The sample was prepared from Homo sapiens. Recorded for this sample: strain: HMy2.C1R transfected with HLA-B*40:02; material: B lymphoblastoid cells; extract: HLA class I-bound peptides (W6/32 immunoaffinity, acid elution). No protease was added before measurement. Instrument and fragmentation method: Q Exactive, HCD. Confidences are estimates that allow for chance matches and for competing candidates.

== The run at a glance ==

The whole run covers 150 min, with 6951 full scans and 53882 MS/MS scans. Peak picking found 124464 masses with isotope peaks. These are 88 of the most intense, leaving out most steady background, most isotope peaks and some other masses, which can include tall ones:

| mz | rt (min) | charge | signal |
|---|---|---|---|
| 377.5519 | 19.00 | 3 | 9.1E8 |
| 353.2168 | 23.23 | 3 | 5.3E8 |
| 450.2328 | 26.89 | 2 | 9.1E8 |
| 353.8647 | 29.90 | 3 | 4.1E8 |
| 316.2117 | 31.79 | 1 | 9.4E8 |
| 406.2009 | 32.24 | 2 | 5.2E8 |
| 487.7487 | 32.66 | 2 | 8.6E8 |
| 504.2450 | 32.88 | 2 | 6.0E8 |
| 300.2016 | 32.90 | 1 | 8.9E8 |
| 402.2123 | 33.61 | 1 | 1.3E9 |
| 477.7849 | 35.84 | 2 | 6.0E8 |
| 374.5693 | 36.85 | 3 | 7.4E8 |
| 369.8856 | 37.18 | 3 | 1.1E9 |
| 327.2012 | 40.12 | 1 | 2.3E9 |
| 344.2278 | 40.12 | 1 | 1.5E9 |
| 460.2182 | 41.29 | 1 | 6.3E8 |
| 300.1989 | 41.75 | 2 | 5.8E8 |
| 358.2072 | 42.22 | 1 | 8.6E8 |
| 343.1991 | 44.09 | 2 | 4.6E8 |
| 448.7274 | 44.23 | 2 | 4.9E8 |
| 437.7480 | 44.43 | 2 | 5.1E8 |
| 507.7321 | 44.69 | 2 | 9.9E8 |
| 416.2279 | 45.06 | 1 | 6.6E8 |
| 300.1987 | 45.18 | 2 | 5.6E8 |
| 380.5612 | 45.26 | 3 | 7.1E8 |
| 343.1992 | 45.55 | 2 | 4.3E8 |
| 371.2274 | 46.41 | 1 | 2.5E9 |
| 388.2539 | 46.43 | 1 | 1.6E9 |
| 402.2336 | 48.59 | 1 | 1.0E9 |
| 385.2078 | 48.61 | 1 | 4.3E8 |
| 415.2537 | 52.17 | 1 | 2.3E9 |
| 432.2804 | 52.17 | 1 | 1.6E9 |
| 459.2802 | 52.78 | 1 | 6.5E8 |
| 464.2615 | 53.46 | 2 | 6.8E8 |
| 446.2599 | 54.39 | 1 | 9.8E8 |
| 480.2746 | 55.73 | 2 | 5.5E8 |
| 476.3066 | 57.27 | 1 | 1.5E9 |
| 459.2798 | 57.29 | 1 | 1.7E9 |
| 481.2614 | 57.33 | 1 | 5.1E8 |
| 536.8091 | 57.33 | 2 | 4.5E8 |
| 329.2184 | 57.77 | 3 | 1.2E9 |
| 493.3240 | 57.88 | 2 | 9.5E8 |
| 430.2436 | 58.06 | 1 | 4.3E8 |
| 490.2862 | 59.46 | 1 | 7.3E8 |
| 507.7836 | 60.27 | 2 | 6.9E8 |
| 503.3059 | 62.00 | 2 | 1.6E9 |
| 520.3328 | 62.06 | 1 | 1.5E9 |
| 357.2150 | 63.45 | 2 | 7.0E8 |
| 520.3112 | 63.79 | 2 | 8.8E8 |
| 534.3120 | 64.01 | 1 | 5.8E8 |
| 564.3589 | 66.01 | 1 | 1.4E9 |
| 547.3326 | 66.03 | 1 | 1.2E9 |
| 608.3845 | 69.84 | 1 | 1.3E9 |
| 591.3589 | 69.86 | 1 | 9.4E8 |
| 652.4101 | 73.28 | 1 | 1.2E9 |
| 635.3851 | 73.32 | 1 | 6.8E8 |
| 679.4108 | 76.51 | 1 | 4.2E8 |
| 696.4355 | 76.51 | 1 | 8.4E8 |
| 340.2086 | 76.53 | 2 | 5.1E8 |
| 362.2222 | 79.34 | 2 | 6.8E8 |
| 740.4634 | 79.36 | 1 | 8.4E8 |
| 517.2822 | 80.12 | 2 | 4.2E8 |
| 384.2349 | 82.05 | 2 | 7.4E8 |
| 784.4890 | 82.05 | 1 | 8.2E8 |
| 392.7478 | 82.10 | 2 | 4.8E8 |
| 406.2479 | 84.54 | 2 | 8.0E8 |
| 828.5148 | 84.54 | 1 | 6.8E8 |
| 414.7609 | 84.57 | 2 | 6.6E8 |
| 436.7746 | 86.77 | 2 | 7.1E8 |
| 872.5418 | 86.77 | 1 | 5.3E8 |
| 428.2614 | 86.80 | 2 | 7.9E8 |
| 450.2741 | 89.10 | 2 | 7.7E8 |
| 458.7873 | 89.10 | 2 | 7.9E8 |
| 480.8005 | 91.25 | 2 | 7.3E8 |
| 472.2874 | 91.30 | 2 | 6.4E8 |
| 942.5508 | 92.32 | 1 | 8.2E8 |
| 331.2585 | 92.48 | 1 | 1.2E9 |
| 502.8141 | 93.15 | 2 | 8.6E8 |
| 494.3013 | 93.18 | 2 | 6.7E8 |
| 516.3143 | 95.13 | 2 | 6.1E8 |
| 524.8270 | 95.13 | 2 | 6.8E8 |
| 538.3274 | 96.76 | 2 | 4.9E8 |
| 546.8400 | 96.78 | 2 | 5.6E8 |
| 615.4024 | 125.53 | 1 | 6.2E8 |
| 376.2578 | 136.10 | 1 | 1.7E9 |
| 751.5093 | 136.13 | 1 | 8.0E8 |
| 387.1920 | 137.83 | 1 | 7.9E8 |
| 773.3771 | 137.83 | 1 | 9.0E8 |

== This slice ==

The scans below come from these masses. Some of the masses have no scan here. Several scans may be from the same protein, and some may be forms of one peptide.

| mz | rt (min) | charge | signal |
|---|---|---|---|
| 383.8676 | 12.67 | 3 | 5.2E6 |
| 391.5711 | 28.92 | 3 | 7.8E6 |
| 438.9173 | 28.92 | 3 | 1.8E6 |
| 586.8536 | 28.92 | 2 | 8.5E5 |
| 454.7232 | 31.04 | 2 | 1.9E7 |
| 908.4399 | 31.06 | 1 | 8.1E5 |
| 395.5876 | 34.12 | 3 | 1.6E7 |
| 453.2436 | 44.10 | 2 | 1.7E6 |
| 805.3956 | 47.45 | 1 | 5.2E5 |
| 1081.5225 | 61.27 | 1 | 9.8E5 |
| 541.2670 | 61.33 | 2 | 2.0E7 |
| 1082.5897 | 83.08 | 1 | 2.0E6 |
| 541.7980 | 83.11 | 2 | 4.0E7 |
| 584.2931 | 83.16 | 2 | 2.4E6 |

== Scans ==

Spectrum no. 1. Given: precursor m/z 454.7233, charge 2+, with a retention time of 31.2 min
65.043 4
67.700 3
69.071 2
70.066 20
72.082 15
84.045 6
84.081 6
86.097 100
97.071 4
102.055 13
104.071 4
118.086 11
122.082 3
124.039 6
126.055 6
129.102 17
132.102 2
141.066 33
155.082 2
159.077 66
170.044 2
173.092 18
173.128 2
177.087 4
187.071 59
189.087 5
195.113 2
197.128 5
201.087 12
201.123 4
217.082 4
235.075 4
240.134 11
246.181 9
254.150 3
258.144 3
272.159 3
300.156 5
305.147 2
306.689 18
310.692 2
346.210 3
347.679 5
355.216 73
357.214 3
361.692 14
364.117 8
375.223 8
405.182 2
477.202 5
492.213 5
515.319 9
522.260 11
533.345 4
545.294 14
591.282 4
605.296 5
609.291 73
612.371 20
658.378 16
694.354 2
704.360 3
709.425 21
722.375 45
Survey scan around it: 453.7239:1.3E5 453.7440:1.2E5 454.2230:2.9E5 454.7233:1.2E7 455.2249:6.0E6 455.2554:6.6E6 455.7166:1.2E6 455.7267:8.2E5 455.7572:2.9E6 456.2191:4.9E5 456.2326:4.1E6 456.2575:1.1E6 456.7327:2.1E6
Best match: GEISM(ox)EKV
Confidence: 99%
Protein: Microfibrillar-associated protein 1 (MFAP1, P55081)
Fragment assignments:
65.043 4 unknown
67.700 3 unknown
69.071 2 unknown
70.066 20 unknown
72.082 15 immonium V
84.045 6 immonium E-H2O
84.081 6 immonium K-NH3
86.097 100 immonium L/I
97.071 4 unknown
102.055 13 immonium E
104.071 4 unknown
118.086 11 y1
122.082 3 unknown
124.039 6 unknown
126.055 6 unknown
129.102 17 unknown
132.102 2 unknown
141.066 33 unknown
155.082 2 unknown
159.077 66 a2
170.044 2 unknown
173.092 18 unknown
173.128 2 int(IS-CO)
177.087 4 unknown
187.071 59 b2
189.087 5 unknown
195.113 2 unknown
197.128 5 unknown
201.087 12 unknown
201.123 4 int(IS)
217.082 4 unknown
235.075 4 int(SM(ox))
240.134 11 int(EK-H2O)
246.181 9 y2
254.150 3 unknown
258.144 3 int(EK)
272.159 3 a3
300.156 5 b3
305.147 2 y5 2+
306.689 18 unknown
310.692 2 unknown
346.210 3 unknown
347.679 5 unknown
355.216 73 unknown
357.214 3 y3-H2O
361.692 14 y6 2+
364.117 8 int(SM(ox)E)
375.223 8 y3
405.182 2 int(M(ox)EK)
477.202 5 int(EISM(ox))
492.213 5 int(SM(ox)EK)
515.319 9 unknown
522.260 11 y4
533.345 4 unknown
545.294 14 y5-CH4SO
591.282 4 y5-H2O
605.296 5 unknown
609.291 73 y5
612.371 20 unknown
658.378 16 y6-CH4SO
694.354 2 unknown
704.360 3 y6-H2O
709.425 21 unknown
722.375 45 y6

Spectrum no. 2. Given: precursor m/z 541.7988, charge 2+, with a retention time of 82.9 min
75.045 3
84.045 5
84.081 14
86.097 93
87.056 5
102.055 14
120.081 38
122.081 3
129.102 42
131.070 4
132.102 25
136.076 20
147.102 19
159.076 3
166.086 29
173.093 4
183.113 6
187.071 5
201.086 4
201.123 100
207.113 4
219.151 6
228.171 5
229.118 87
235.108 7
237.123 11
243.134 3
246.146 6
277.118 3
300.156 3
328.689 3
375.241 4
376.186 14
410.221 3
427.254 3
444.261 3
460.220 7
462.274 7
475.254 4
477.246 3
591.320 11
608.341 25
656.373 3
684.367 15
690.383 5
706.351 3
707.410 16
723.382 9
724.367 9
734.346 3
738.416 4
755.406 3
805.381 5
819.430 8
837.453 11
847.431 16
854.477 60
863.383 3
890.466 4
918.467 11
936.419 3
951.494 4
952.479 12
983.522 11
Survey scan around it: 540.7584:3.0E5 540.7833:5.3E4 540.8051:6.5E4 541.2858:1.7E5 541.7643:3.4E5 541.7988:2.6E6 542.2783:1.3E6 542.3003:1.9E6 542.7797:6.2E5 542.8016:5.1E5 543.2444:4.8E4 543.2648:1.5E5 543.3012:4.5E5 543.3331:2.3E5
Best match: VEFVKSFNL
Confidence: 99%
Protein: Histone deacetylase 1 (HDAC1, Q13547)
Fragment assignments:
75.045 3 unknown
84.045 5 immonium E-H2O
84.081 14 immonium K-NH3
86.097 93 immonium L/I
87.056 5 immonium N
102.055 14 immonium E
120.081 38 immonium F
122.081 3 unknown
129.102 42 unknown
131.070 4 unknown
132.102 25 y1
136.076 20 unknown
147.102 19 unknown
159.076 3 unknown
166.086 29 unknown
173.093 4 unknown
183.113 6 unknown
187.071 5 unknown
201.086 4 unknown
201.123 100 a2
207.113 4 int(SF-CO)
219.151 6 unknown
228.171 5 int(VK)
229.118 87 b2
235.108 7 int(SF)
237.123 11 unknown
243.134 3 unknown
246.146 6 y2
277.118 3 int(EF)
300.156 3 unknown
328.689 3 unknown
375.241 4 int(FVK)
376.186 14 b3
410.221 3 b7-H2O 2+
427.254 3 unknown
444.261 3 unknown
460.220 7 unknown
462.274 7 int(FVKS)
475.254 4 b4
477.246 3 int(KSFN)
591.320 11 y5-NH3
608.341 25 y5
656.373 3 unknown
684.367 15 unknown
690.383 5 b6
706.351 3 unknown
707.410 16 y6
723.382 9 unknown
724.367 9 unknown
734.346 3 unknown
738.416 4 unknown
755.406 3 unknown
805.381 5 unknown
819.430 8 unknown
837.453 11 b7
847.431 16 unknown
854.477 60 y7
863.383 3 unknown
890.466 4 unknown
918.467 11 unknown
936.419 3 unknown
951.494 4 b8
952.479 12 unknown
983.522 11 y8

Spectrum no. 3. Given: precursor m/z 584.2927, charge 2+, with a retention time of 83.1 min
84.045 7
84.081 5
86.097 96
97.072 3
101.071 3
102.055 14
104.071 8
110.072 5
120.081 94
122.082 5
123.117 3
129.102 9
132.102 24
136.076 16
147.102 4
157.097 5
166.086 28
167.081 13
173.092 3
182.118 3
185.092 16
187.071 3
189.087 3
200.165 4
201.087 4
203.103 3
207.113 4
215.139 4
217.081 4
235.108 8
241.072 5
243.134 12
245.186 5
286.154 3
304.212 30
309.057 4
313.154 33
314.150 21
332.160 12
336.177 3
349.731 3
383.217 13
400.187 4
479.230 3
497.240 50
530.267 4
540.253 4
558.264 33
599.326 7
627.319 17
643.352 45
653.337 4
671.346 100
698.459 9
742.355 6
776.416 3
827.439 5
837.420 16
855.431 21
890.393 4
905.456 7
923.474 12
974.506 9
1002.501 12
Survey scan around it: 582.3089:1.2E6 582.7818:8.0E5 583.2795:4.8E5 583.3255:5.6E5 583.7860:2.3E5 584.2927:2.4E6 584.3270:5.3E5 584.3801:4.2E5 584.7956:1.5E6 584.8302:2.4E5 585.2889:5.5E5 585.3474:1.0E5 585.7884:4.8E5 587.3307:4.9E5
Best match: REGNTIPSFF
Confidence: 99%
Protein: Testis-specific Y-encoded-like protein 4 (TSPYL4, Q9UJ04)
Fragment assignments:
84.045 7 immonium E-H2O
84.081 5 unknown
86.097 96 immonium L/I
97.072 3 unknown
101.071 3 unknown
102.055 14 immonium E
104.071 8 unknown
110.072 5 unknown
120.081 94 immonium F
122.082 5 unknown
123.117 3 unknown
129.102 9 unknown
132.102 24 unknown
136.076 16 unknown
147.102 4 unknown
157.097 5 int(PS-CO)
166.086 28 y1
167.081 13 int(PS-H2O)
173.092 3 unknown
182.118 3 unknown
185.092 16 int(PS)
187.071 3 int(EG)
189.087 3 unknown
200.165 4 unknown
201.087 4 unknown
203.103 3 unknown
207.113 4 int(SF-CO)
215.139 4 int(TI)
217.081 4 unknown
235.108 8 int(SF)
241.072 5 unknown
243.134 12 unknown
245.186 5 unknown
286.154 3 b2
304.212 30 unknown
309.057 4 unknown
313.154 33 y2
314.150 21 int(PSF-H2O)
332.160 12 int(PSF)
336.177 3 b6 2+
349.731 3 unknown
383.217 13 unknown
400.187 4 y3
479.230 3 y4-H2O
497.240 50 y4
530.267 4 a5
540.253 4 b5-H2O
558.264 33 b5
599.326 7 unknown
627.319 17 unknown
643.352 45 a6
653.337 4 b6-H2O
671.346 100 b6
698.459 9 unknown
742.355 6 unknown
776.416 3 unknown
827.439 5 a8
837.420 16 b8-H2O
855.431 21 b8
890.393 4 unknown
905.456 7 unknown
923.474 12 unknown
974.506 9 a9
1002.501 12 b9

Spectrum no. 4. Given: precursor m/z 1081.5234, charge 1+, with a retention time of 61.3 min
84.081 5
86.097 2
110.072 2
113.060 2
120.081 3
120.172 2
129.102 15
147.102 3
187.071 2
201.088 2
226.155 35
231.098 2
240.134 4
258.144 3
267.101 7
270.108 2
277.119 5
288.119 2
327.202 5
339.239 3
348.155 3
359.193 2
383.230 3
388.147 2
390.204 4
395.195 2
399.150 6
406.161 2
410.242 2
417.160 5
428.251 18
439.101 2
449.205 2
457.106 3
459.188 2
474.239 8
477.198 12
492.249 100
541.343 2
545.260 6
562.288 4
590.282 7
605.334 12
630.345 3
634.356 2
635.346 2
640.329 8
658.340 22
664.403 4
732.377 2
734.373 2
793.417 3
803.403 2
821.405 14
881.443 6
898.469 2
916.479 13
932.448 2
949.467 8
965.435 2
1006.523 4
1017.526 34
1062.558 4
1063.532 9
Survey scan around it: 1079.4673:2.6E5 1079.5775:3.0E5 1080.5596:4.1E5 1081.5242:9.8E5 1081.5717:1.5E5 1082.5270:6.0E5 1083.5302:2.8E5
Best match: AEFELPKTM(ox)
Confidence: 99%
Protein: Immunoglobulin-binding protein 1 (IGBP1, P78318)
Fragment assignments:
84.081 5 immonium K-NH3
86.097 2 immonium L/I
110.072 2 unknown
113.060 2 unknown
120.081 3 immonium F
120.172 2 unknown
129.102 15 unknown
147.102 3 unknown
187.071 2 unknown
201.088 2 b2
226.155 35 int(PK)
231.098 2 unknown
240.134 4 unknown
258.144 3 unknown
267.101 7 y2
270.108 2 unknown
277.119 5 int(EF)
288.119 2 unknown
327.202 5 int(PKT)
339.239 3 int(LPK)
348.155 3 b3
359.193 2 unknown
383.230 3 unknown
388.147 2 int(EFE-H2O)
390.204 4 int(FEL)
395.195 2 y3
399.150 6 unknown
406.161 2 int(EFE)
410.242 2 unknown
417.160 5 unknown
428.251 18 y4-CH4SO
439.101 2 unknown
449.205 2 a4
457.106 3 unknown
459.188 2 b4-H2O
474.239 8 y4-H2O
477.198 12 b4
492.249 100 y4
541.343 2 unknown
545.260 6 unknown
562.288 4 a5
590.282 7 b5
605.334 12 y5
630.345 3 unknown
634.356 2 unknown
635.346 2 unknown
640.329 8 unknown
658.340 22 unknown
664.403 4 unknown
732.377 2 unknown
734.373 2 y6
793.417 3 unknown
803.403 2 unknown
821.405 14 unknown
881.443 6 y7
898.469 2 b8-H2O
916.479 13 b8
932.448 2 unknown
949.467 8 unknown
965.435 2 unknown
1006.523 4 unknown
1017.526 34 parent-CH4SO
1062.558 4 unknown
1063.532 9 unknown

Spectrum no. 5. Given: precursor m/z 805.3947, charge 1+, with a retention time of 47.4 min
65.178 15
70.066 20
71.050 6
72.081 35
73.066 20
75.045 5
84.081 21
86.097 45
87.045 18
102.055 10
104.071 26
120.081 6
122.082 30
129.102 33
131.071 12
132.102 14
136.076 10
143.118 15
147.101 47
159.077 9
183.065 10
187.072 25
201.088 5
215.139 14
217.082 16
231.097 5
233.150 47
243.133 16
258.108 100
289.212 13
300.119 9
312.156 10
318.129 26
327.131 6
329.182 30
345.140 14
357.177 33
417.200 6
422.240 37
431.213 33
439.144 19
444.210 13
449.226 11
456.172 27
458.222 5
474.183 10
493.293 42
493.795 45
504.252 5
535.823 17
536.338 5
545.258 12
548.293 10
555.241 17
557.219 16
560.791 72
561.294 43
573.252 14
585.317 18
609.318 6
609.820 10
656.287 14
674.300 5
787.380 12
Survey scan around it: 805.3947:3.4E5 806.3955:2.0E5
Best match: GEAVSETL
Confidence: 99%
Protein: SURP and G-patch domain-containing protein 2 (SUGP2, Q8IX01)
Fragment assignments:
65.178 15 unknown
70.066 20 unknown
71.050 6 unknown
72.081 35 immonium V
73.066 20 unknown
75.045 5 unknown
84.081 21 unknown
86.097 45 immonium L/I
87.045 18 unknown
102.055 10 immonium E
104.071 26 unknown
120.081 6 unknown
122.082 30 unknown
129.102 33 unknown
131.071 12 unknown
132.102 14 y1
136.076 10 unknown
143.118 15 unknown
147.101 47 unknown
159.077 9 a2
183.065 10 unknown
187.072 25 b2
201.088 5 unknown
215.139 14 y2-H2O
217.082 16 unknown
231.097 5 unknown
233.150 47 y2
243.133 16 unknown
258.108 100 b3
289.212 13 unknown
300.119 9 int(SET-H2O)
312.156 10 unknown
318.129 26 int(SET)
327.131 6 unknown
329.182 30 a4
345.140 14 unknown
357.177 33 b4
417.200 6 int(VSET)
422.240 37 unknown
431.213 33 y4-H2O
439.144 19 unknown
444.210 13 b5
449.226 11 y4
456.172 27 unknown
458.222 5 unknown
474.183 10 unknown
493.293 42 unknown
493.795 45 unknown
504.252 5 unknown
535.823 17 unknown
536.338 5 unknown
545.258 12 a6
548.293 10 y5
555.241 17 b6-H2O
557.219 16 unknown
560.791 72 unknown
561.294 43 unknown
573.252 14 b6
585.317 18 unknown
609.318 6 unknown
609.820 10 unknown
656.287 14 b7-H2O
674.300 5 b7
787.380 12 parent-H2O

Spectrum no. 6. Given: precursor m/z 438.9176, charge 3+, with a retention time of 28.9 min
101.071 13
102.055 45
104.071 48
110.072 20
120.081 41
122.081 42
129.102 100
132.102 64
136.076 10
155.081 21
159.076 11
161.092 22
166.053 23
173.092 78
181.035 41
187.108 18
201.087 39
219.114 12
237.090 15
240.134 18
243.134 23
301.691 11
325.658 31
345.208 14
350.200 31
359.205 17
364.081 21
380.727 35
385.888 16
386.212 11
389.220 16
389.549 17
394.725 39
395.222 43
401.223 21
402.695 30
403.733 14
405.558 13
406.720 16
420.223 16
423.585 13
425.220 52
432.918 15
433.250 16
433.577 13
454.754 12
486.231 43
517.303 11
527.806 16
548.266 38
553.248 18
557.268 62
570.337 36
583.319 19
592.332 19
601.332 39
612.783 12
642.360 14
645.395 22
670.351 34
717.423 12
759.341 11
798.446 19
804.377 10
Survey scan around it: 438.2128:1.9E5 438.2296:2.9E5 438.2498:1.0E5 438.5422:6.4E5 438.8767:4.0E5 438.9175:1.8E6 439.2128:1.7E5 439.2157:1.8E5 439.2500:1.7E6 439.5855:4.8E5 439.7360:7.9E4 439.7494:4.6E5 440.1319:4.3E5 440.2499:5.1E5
Best match: REAEALKQKEL
Confidence: 99%
Protein: Microfibrillar-associated protein 1 (MFAP1, P55081)
Fragment assignments:
101.071 13 immonium Q
102.055 45 immonium E
104.071 48 unknown
110.072 20 unknown
120.081 41 unknown
122.081 42 unknown
129.102 100 unknown
132.102 64 y1
136.076 10 unknown
155.081 21 unknown
159.076 11 unknown
161.092 22 unknown
166.053 23 unknown
173.092 78 unknown
181.035 41 unknown
187.108 18 unknown
201.087 39 unknown
219.114 12 unknown
237.090 15 unknown
240.134 18 unknown
243.134 23 y2-H2O
301.691 11 unknown
325.658 31 unknown
345.208 14 unknown
350.200 31 unknown
359.205 17 unknown
364.081 21 unknown
380.727 35 unknown
385.888 16 unknown
386.212 11 unknown
389.220 16 unknown
389.549 17 unknown
394.725 39 unknown
395.222 43 unknown
401.223 21 unknown
402.695 30 unknown
403.733 14 unknown
405.558 13 unknown
406.720 16 unknown
420.223 16 unknown
423.585 13 unknown
425.220 52 unknown
432.918 15 parent-H2O 3+
433.250 16 parent-H2O 3+ M+1
433.577 13 unknown
454.754 12 b8-H2O 2+
486.231 43 b4
517.303 11 y4
527.806 16 b9 2+
548.266 38 unknown
553.248 18 unknown
557.268 62 b5
570.337 36 unknown
583.319 19 b10-H2O 2+
592.332 19 b10 2+
601.332 39 unknown
612.783 12 unknown
642.360 14 a6
645.395 22 y5
670.351 34 b6
717.423 12 unknown
759.341 11 unknown
798.446 19 b7
804.377 10 unknown

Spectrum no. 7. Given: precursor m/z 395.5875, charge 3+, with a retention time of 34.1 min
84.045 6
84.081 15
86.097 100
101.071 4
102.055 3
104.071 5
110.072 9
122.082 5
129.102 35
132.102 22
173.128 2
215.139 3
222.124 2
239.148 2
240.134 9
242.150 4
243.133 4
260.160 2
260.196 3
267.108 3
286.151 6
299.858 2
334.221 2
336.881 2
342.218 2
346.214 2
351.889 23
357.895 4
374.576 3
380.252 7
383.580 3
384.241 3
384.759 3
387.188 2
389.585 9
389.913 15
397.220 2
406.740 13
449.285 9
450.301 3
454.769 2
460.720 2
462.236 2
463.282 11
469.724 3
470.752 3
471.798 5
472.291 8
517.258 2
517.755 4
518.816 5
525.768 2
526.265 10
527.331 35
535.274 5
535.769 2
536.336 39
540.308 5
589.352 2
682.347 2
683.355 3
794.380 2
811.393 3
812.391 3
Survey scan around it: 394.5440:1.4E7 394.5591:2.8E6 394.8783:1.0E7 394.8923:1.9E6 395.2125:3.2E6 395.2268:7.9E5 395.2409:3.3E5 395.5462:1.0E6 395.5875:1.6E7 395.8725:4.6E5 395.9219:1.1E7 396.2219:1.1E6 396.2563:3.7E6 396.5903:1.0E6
Best match: REIRKELKL
Confidence: 60%
Lower-ranked matches: REIRKELKI - 35%
I/L variants: identical fragment masses.
Protein: Serine/threonine-protein kinase N1 (PKN1, Q16512) (or a close relative)
Fragment assignments for the first candidate:
84.045 6 immonium E-H2O
84.081 15 immonium K-NH3
86.097 100 immonium L/I
101.071 4 unknown
102.055 3 immonium E
104.071 5 unknown
110.072 9 unknown
122.082 5 unknown
129.102 35 unknown
132.102 22 y1
173.128 2 unknown
215.139 3 int(EI-CO)
222.124 2 unknown
239.148 2 unknown
240.134 9 unknown
242.150 4 unknown
243.133 4 int(EI)
260.160 2 unknown
260.196 3 y2
267.108 3 unknown
286.151 6 b2
299.858 2 unknown
334.221 2 unknown
336.881 2 unknown
342.218 2 b5 2+
346.214 2 unknown
351.889 23 unknown
357.895 4 unknown
374.576 3 unknown
380.252 7 unknown
383.580 3 unknown
384.241 3 unknown
384.759 3 y6-H2O 2+
387.188 2 unknown
389.585 9 parent-H2O 3+
389.913 15 parent-NH3 3+
397.220 2 unknown
406.740 13 b6 2+
449.285 9 unknown
450.301 3 y7 2+
454.769 2 b7-NH3 2+
460.720 2 unknown
462.236 2 unknown
463.282 11 b7 2+
469.724 3 unknown
470.752 3 unknown
471.798 5 unknown
472.291 8 unknown
517.258 2 unknown
517.755 4 unknown
518.816 5 b8-NH3 2+
525.768 2 unknown
526.265 10 unknown
527.331 35 b8 2+
535.274 5 unknown
535.769 2 unknown
536.336 39 unknown
540.308 5 unknown
589.352 2 unknown
682.347 2 unknown
683.355 3 unknown
794.380 2 unknown
811.393 3 unknown
812.391 3 unknown

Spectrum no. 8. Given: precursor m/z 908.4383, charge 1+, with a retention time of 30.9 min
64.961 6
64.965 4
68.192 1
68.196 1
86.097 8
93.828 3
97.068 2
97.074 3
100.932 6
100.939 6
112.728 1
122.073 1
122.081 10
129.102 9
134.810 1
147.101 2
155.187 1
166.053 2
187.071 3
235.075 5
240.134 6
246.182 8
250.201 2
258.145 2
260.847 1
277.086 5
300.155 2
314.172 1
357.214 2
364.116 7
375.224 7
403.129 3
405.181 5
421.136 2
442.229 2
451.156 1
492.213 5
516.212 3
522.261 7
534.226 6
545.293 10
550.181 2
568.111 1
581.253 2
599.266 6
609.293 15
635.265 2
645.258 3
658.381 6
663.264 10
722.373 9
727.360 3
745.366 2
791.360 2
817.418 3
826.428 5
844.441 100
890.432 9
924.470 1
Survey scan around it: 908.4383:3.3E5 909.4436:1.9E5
Same neutral mass as scan 1, at another charge and at about the same time. Recurring here: scan 1's b2, b3, y2, y3, y4, y5 and y6.
Best match: GEISM(ox)EKV
Confidence: 99%
Protein: Microfibrillar-associated protein 1 (MFAP1, P55081)
Fragment assignments:
64.961 6 unknown
64.965 4 unknown
68.192 1 unknown
68.196 1 unknown
86.097 8 immonium L/I
93.828 3 unknown
97.068 2 unknown
97.074 3 unknown
100.932 6 unknown
100.939 6 unknown
112.728 1 unknown
122.073 1 unknown
122.081 10 unknown
129.102 9 unknown
134.810 1 unknown
147.101 2 unknown
155.187 1 unknown
166.053 2 unknown
187.071 3 b2
235.075 5 unknown
240.134 6 unknown
246.182 8 y2
250.201 2 unknown
258.145 2 unknown
260.847 1 unknown
277.086 5 unknown
300.155 2 b3
314.172 1 unknown
357.214 2 y3-H2O
364.116 7 int(SM(ox)E)
375.224 7 y3
403.129 3 unknown
405.181 5 int(M(ox)EK)
421.136 2 unknown
442.229 2 unknown
451.156 1 unknown
492.213 5 int(SM(ox)EK)
516.212 3 b5-H2O
522.261 7 y4
534.226 6 b5
545.293 10 y5-CH4SO
550.181 2 unknown
568.111 1 unknown
581.253 2 unknown
599.266 6 b6-CH4SO
609.293 15 y5
635.265 2 unknown
645.258 3 b6-H2O
658.381 6 y6-CH4SO
663.264 10 b6
722.373 9 y6
727.360 3 b7-CH4SO
745.366 2 unknown
791.360 2 b7
817.418 3 unknown
826.428 5 unknown
844.441 100 parent-CH4SO
890.432 9 parent-H2O
924.470 1 unknown

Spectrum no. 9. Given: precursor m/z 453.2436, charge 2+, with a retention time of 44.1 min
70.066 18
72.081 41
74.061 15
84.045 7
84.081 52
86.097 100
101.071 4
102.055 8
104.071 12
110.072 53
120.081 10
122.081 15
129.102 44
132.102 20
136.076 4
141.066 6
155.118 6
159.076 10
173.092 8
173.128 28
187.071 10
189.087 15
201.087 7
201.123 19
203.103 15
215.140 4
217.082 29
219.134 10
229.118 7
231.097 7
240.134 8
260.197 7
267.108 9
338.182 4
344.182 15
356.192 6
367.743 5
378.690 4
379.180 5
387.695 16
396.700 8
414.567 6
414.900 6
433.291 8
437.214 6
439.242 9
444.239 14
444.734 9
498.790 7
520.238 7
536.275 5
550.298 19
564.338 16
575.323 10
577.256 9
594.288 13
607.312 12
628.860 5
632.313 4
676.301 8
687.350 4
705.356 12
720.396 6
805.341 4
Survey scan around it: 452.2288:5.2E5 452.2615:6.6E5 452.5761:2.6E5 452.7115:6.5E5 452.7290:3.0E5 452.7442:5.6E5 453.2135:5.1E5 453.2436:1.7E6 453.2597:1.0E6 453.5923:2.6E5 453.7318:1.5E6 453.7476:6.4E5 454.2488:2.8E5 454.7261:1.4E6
Best match: HEGIIHSL
Confidence: 45%
Lower-ranked matches: TTPHLHSI - 35%
The fragments do not clearly separate these candidates.
Protein: FHF complex subunit HOOK-interacting protein 2B (FHIP2B, Q86V87), if the peptide is right
Fragment assignments for the first candidate:
70.066 18 unknown
72.081 41 unknown
74.061 15 unknown
84.045 7 immonium E-H2O
84.081 52 unknown
86.097 100 immonium L/I
101.071 4 unknown
102.055 8 immonium E
104.071 12 unknown
110.072 53 immonium H
120.081 10 unknown
122.081 15 unknown
129.102 44 unknown
132.102 20 y1
136.076 4 unknown
141.066 6 unknown
155.118 6 unknown
159.076 10 unknown
173.092 8 unknown
173.128 28 unknown
187.071 10 unknown
189.087 15 unknown
201.087 7 unknown
201.123 19 y2-H2O
203.103 15 unknown
215.140 4 unknown
217.082 29 unknown
219.134 10 y2
229.118 7 unknown
231.097 7 unknown
240.134 8 unknown
260.197 7 unknown
267.108 9 b2
338.182 4 y3-H2O
344.182 15 b6 2+
356.192 6 y3
367.743 5 unknown
378.690 4 b7-H2O 2+
379.180 5 unknown
387.695 16 b7 2+
396.700 8 unknown
414.567 6 unknown
414.900 6 unknown
433.291 8 unknown
437.214 6 b4
439.242 9 unknown
444.239 14 parent-H2O 2+
444.734 9 parent-NH3 2+
498.790 7 unknown
520.238 7 unknown
536.275 5 unknown
550.298 19 b5
564.338 16 unknown
575.323 10 unknown
577.256 9 unknown
594.288 13 unknown
607.312 12 unknown
628.860 5 unknown
632.313 4 unknown
676.301 8 unknown
687.350 4 b6
705.356 12 unknown
720.396 6 unknown
805.341 4 unknown

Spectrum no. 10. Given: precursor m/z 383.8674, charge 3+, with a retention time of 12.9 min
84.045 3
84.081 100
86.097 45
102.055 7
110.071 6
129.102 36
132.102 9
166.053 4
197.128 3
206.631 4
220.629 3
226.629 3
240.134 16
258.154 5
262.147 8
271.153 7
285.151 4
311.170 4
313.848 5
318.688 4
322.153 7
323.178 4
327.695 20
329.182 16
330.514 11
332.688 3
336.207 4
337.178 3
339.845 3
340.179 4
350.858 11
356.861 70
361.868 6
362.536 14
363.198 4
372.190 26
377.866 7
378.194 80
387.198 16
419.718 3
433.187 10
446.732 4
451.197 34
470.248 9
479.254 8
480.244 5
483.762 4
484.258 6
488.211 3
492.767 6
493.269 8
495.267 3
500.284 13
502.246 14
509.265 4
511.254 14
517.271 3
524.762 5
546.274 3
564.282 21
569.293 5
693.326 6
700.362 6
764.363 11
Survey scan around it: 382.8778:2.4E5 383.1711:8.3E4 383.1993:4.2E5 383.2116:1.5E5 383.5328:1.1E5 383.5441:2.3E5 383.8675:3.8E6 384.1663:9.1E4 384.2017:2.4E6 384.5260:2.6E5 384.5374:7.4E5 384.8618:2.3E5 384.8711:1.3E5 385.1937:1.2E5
Best match: KEKAEIERM(ox)
Confidence: 90%
Protein: Microfibrillar-associated protein 1 (MFAP1, P55081)
Fragment assignments:
84.045 3 immonium E-H2O
84.081 100 immonium K-NH3
86.097 45 immonium L/I
102.055 7 immonium E
110.071 6 unknown
129.102 36 unknown
132.102 9 unknown
166.053 4 y1
197.128 3 unknown
206.631 4 unknown
220.629 3 b4-NH3 2+
226.629 3 unknown
240.134 16 b2-H2O
258.154 5 unknown
262.147 8 unknown
271.153 7 unknown
285.151 4 b5-NH3 2+
311.170 4 int(EKA-H2O)
313.848 5 unknown
318.688 4 unknown
322.153 7 y2
323.178 4 unknown
327.695 20 unknown
329.182 16 int(EKA)
330.514 11 unknown
332.688 3 unknown
336.207 4 unknown
337.178 3 unknown
339.845 3 unknown
340.179 4 unknown
350.858 11 unknown
356.861 70 unknown
361.868 6 unknown
362.536 14 parent-CH4SO 3+
363.198 4 unknown
372.190 26 unknown
377.866 7 parent-H2O 3+
378.194 80 parent-NH3 3+
387.198 16 y3-CH4SO
419.718 3 unknown
433.187 10 y3-H2O
446.732 4 y7 2+
451.197 34 y3
470.248 9 unknown
479.254 8 y8-CH4SO 2+
480.244 5 unknown
483.762 4 unknown
484.258 6 unknown
488.211 3 unknown
492.767 6 unknown
493.269 8 unknown
495.267 3 unknown
500.284 13 y4-CH4SO
502.246 14 y8-H2O 2+
509.265 4 unknown
511.254 14 y8 2+
517.271 3 unknown
524.762 5 unknown
546.274 3 y4-H2O
564.282 21 y4
569.293 5 b5-NH3
693.326 6 y5
700.362 6 y6-CH4SO
764.363 11 y6

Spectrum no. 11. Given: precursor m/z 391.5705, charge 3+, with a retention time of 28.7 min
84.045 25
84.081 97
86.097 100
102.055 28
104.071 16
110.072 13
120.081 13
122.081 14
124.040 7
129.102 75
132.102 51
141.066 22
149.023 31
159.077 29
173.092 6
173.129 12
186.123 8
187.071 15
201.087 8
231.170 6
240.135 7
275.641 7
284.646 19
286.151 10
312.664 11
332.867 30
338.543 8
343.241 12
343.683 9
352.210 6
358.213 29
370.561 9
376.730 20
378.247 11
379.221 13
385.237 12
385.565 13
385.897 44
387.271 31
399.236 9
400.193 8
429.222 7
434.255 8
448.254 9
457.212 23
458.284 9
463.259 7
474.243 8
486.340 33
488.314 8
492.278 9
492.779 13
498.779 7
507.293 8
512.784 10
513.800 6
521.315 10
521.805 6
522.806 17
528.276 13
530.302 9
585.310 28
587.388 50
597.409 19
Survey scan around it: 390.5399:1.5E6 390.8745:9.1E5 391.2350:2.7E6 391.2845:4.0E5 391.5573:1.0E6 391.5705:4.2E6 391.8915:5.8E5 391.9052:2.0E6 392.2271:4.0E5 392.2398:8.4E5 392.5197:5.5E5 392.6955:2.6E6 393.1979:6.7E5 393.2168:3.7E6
Best match: KETTNLVRVL
Confidence: 95%
Protein: WD and tetratricopeptide repeats protein 1 (WDTC1, Q8N5D0)
Fragment assignments:
84.045 25 immonium E-H2O
84.081 97 immonium K-NH3
86.097 100 immonium L/I
102.055 28 immonium E
104.071 16 unknown
110.072 13 unknown
120.081 13 unknown
122.081 14 unknown
124.040 7 unknown
129.102 75 unknown
132.102 51 y1
141.066 22 unknown
149.023 31 unknown
159.077 29 unknown
173.092 6 unknown
173.129 12 unknown
186.123 8 unknown
187.071 15 unknown
201.087 8 unknown
231.170 6 y2
240.135 7 b2-H2O
275.641 7 unknown
284.646 19 unknown
286.151 10 unknown
312.664 11 unknown
332.867 30 unknown
338.543 8 unknown
343.241 12 unknown
343.683 9 unknown
352.210 6 unknown
358.213 29 unknown
370.561 9 unknown
376.730 20 unknown
378.247 11 unknown
379.221 13 unknown
385.237 12 unknown
385.565 13 parent-H2O 3+
385.897 44 parent-NH3 3+
387.271 31 y3
399.236 9 unknown
400.193 8 unknown
429.222 7 unknown
434.255 8 unknown
448.254 9 unknown
457.212 23 unknown
458.284 9 y8 2+
463.259 7 b8-NH3 2+
474.243 8 unknown
486.340 33 y4
488.314 8 unknown
492.278 9 unknown
492.779 13 unknown
498.779 7 unknown
507.293 8 unknown
512.784 10 unknown
513.800 6 y9-H2O 2+
521.315 10 unknown
521.805 6 unknown
522.806 17 y9 2+
528.276 13 unknown
530.302 9 unknown
585.310 28 unknown
587.388 50 unknown
597.409 19 unknown

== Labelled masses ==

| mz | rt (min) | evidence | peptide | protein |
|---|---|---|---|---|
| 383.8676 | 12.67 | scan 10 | KEKAEIERM(ox) | MFAP1 |
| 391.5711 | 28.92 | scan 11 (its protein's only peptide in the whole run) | KETTNLVRVL | WDTC1 (rests on one peptide) |
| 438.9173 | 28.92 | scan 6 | REAEALKQKEL | MFAP1 |
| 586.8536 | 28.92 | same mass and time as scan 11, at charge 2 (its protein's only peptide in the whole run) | KETTNLVRVL | WDTC1 (rests on one peptide) |
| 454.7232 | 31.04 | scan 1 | GEISM(ox)EKV | MFAP1 |
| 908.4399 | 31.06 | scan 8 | GEISM(ox)EKV | MFAP1 |
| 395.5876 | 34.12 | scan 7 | REIRKELKL (I or L uncertain) | PKN1 (or a close relative) |
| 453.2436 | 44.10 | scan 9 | HEGIIHSL (only a guess) | FHIP2B, if the peptide is right |
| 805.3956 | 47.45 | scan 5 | GEAVSETL | SUGP2 |
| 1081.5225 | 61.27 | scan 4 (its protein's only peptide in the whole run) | AEFELPKTM(ox) | IGBP1 (rests on one peptide) |
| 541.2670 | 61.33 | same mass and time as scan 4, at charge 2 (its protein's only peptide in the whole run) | AEFELPKTM(ox) | IGBP1 (rests on one peptide) |
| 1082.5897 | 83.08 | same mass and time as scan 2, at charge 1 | VEFVKSFNL | HDAC1 |
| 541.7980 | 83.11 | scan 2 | VEFVKSFNL | HDAC1 |
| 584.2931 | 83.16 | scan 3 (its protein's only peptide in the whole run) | REGNTIPSFF | TSPYL4 (rests on one peptide) |

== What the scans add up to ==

- Scans 1, 6, 8 and 10: 3 peptides of Microfibrillar-associated protein 1 (MFAP1, P55081). These scans cover residues 27-34, 215-225 and 299-307 of its 439 residues.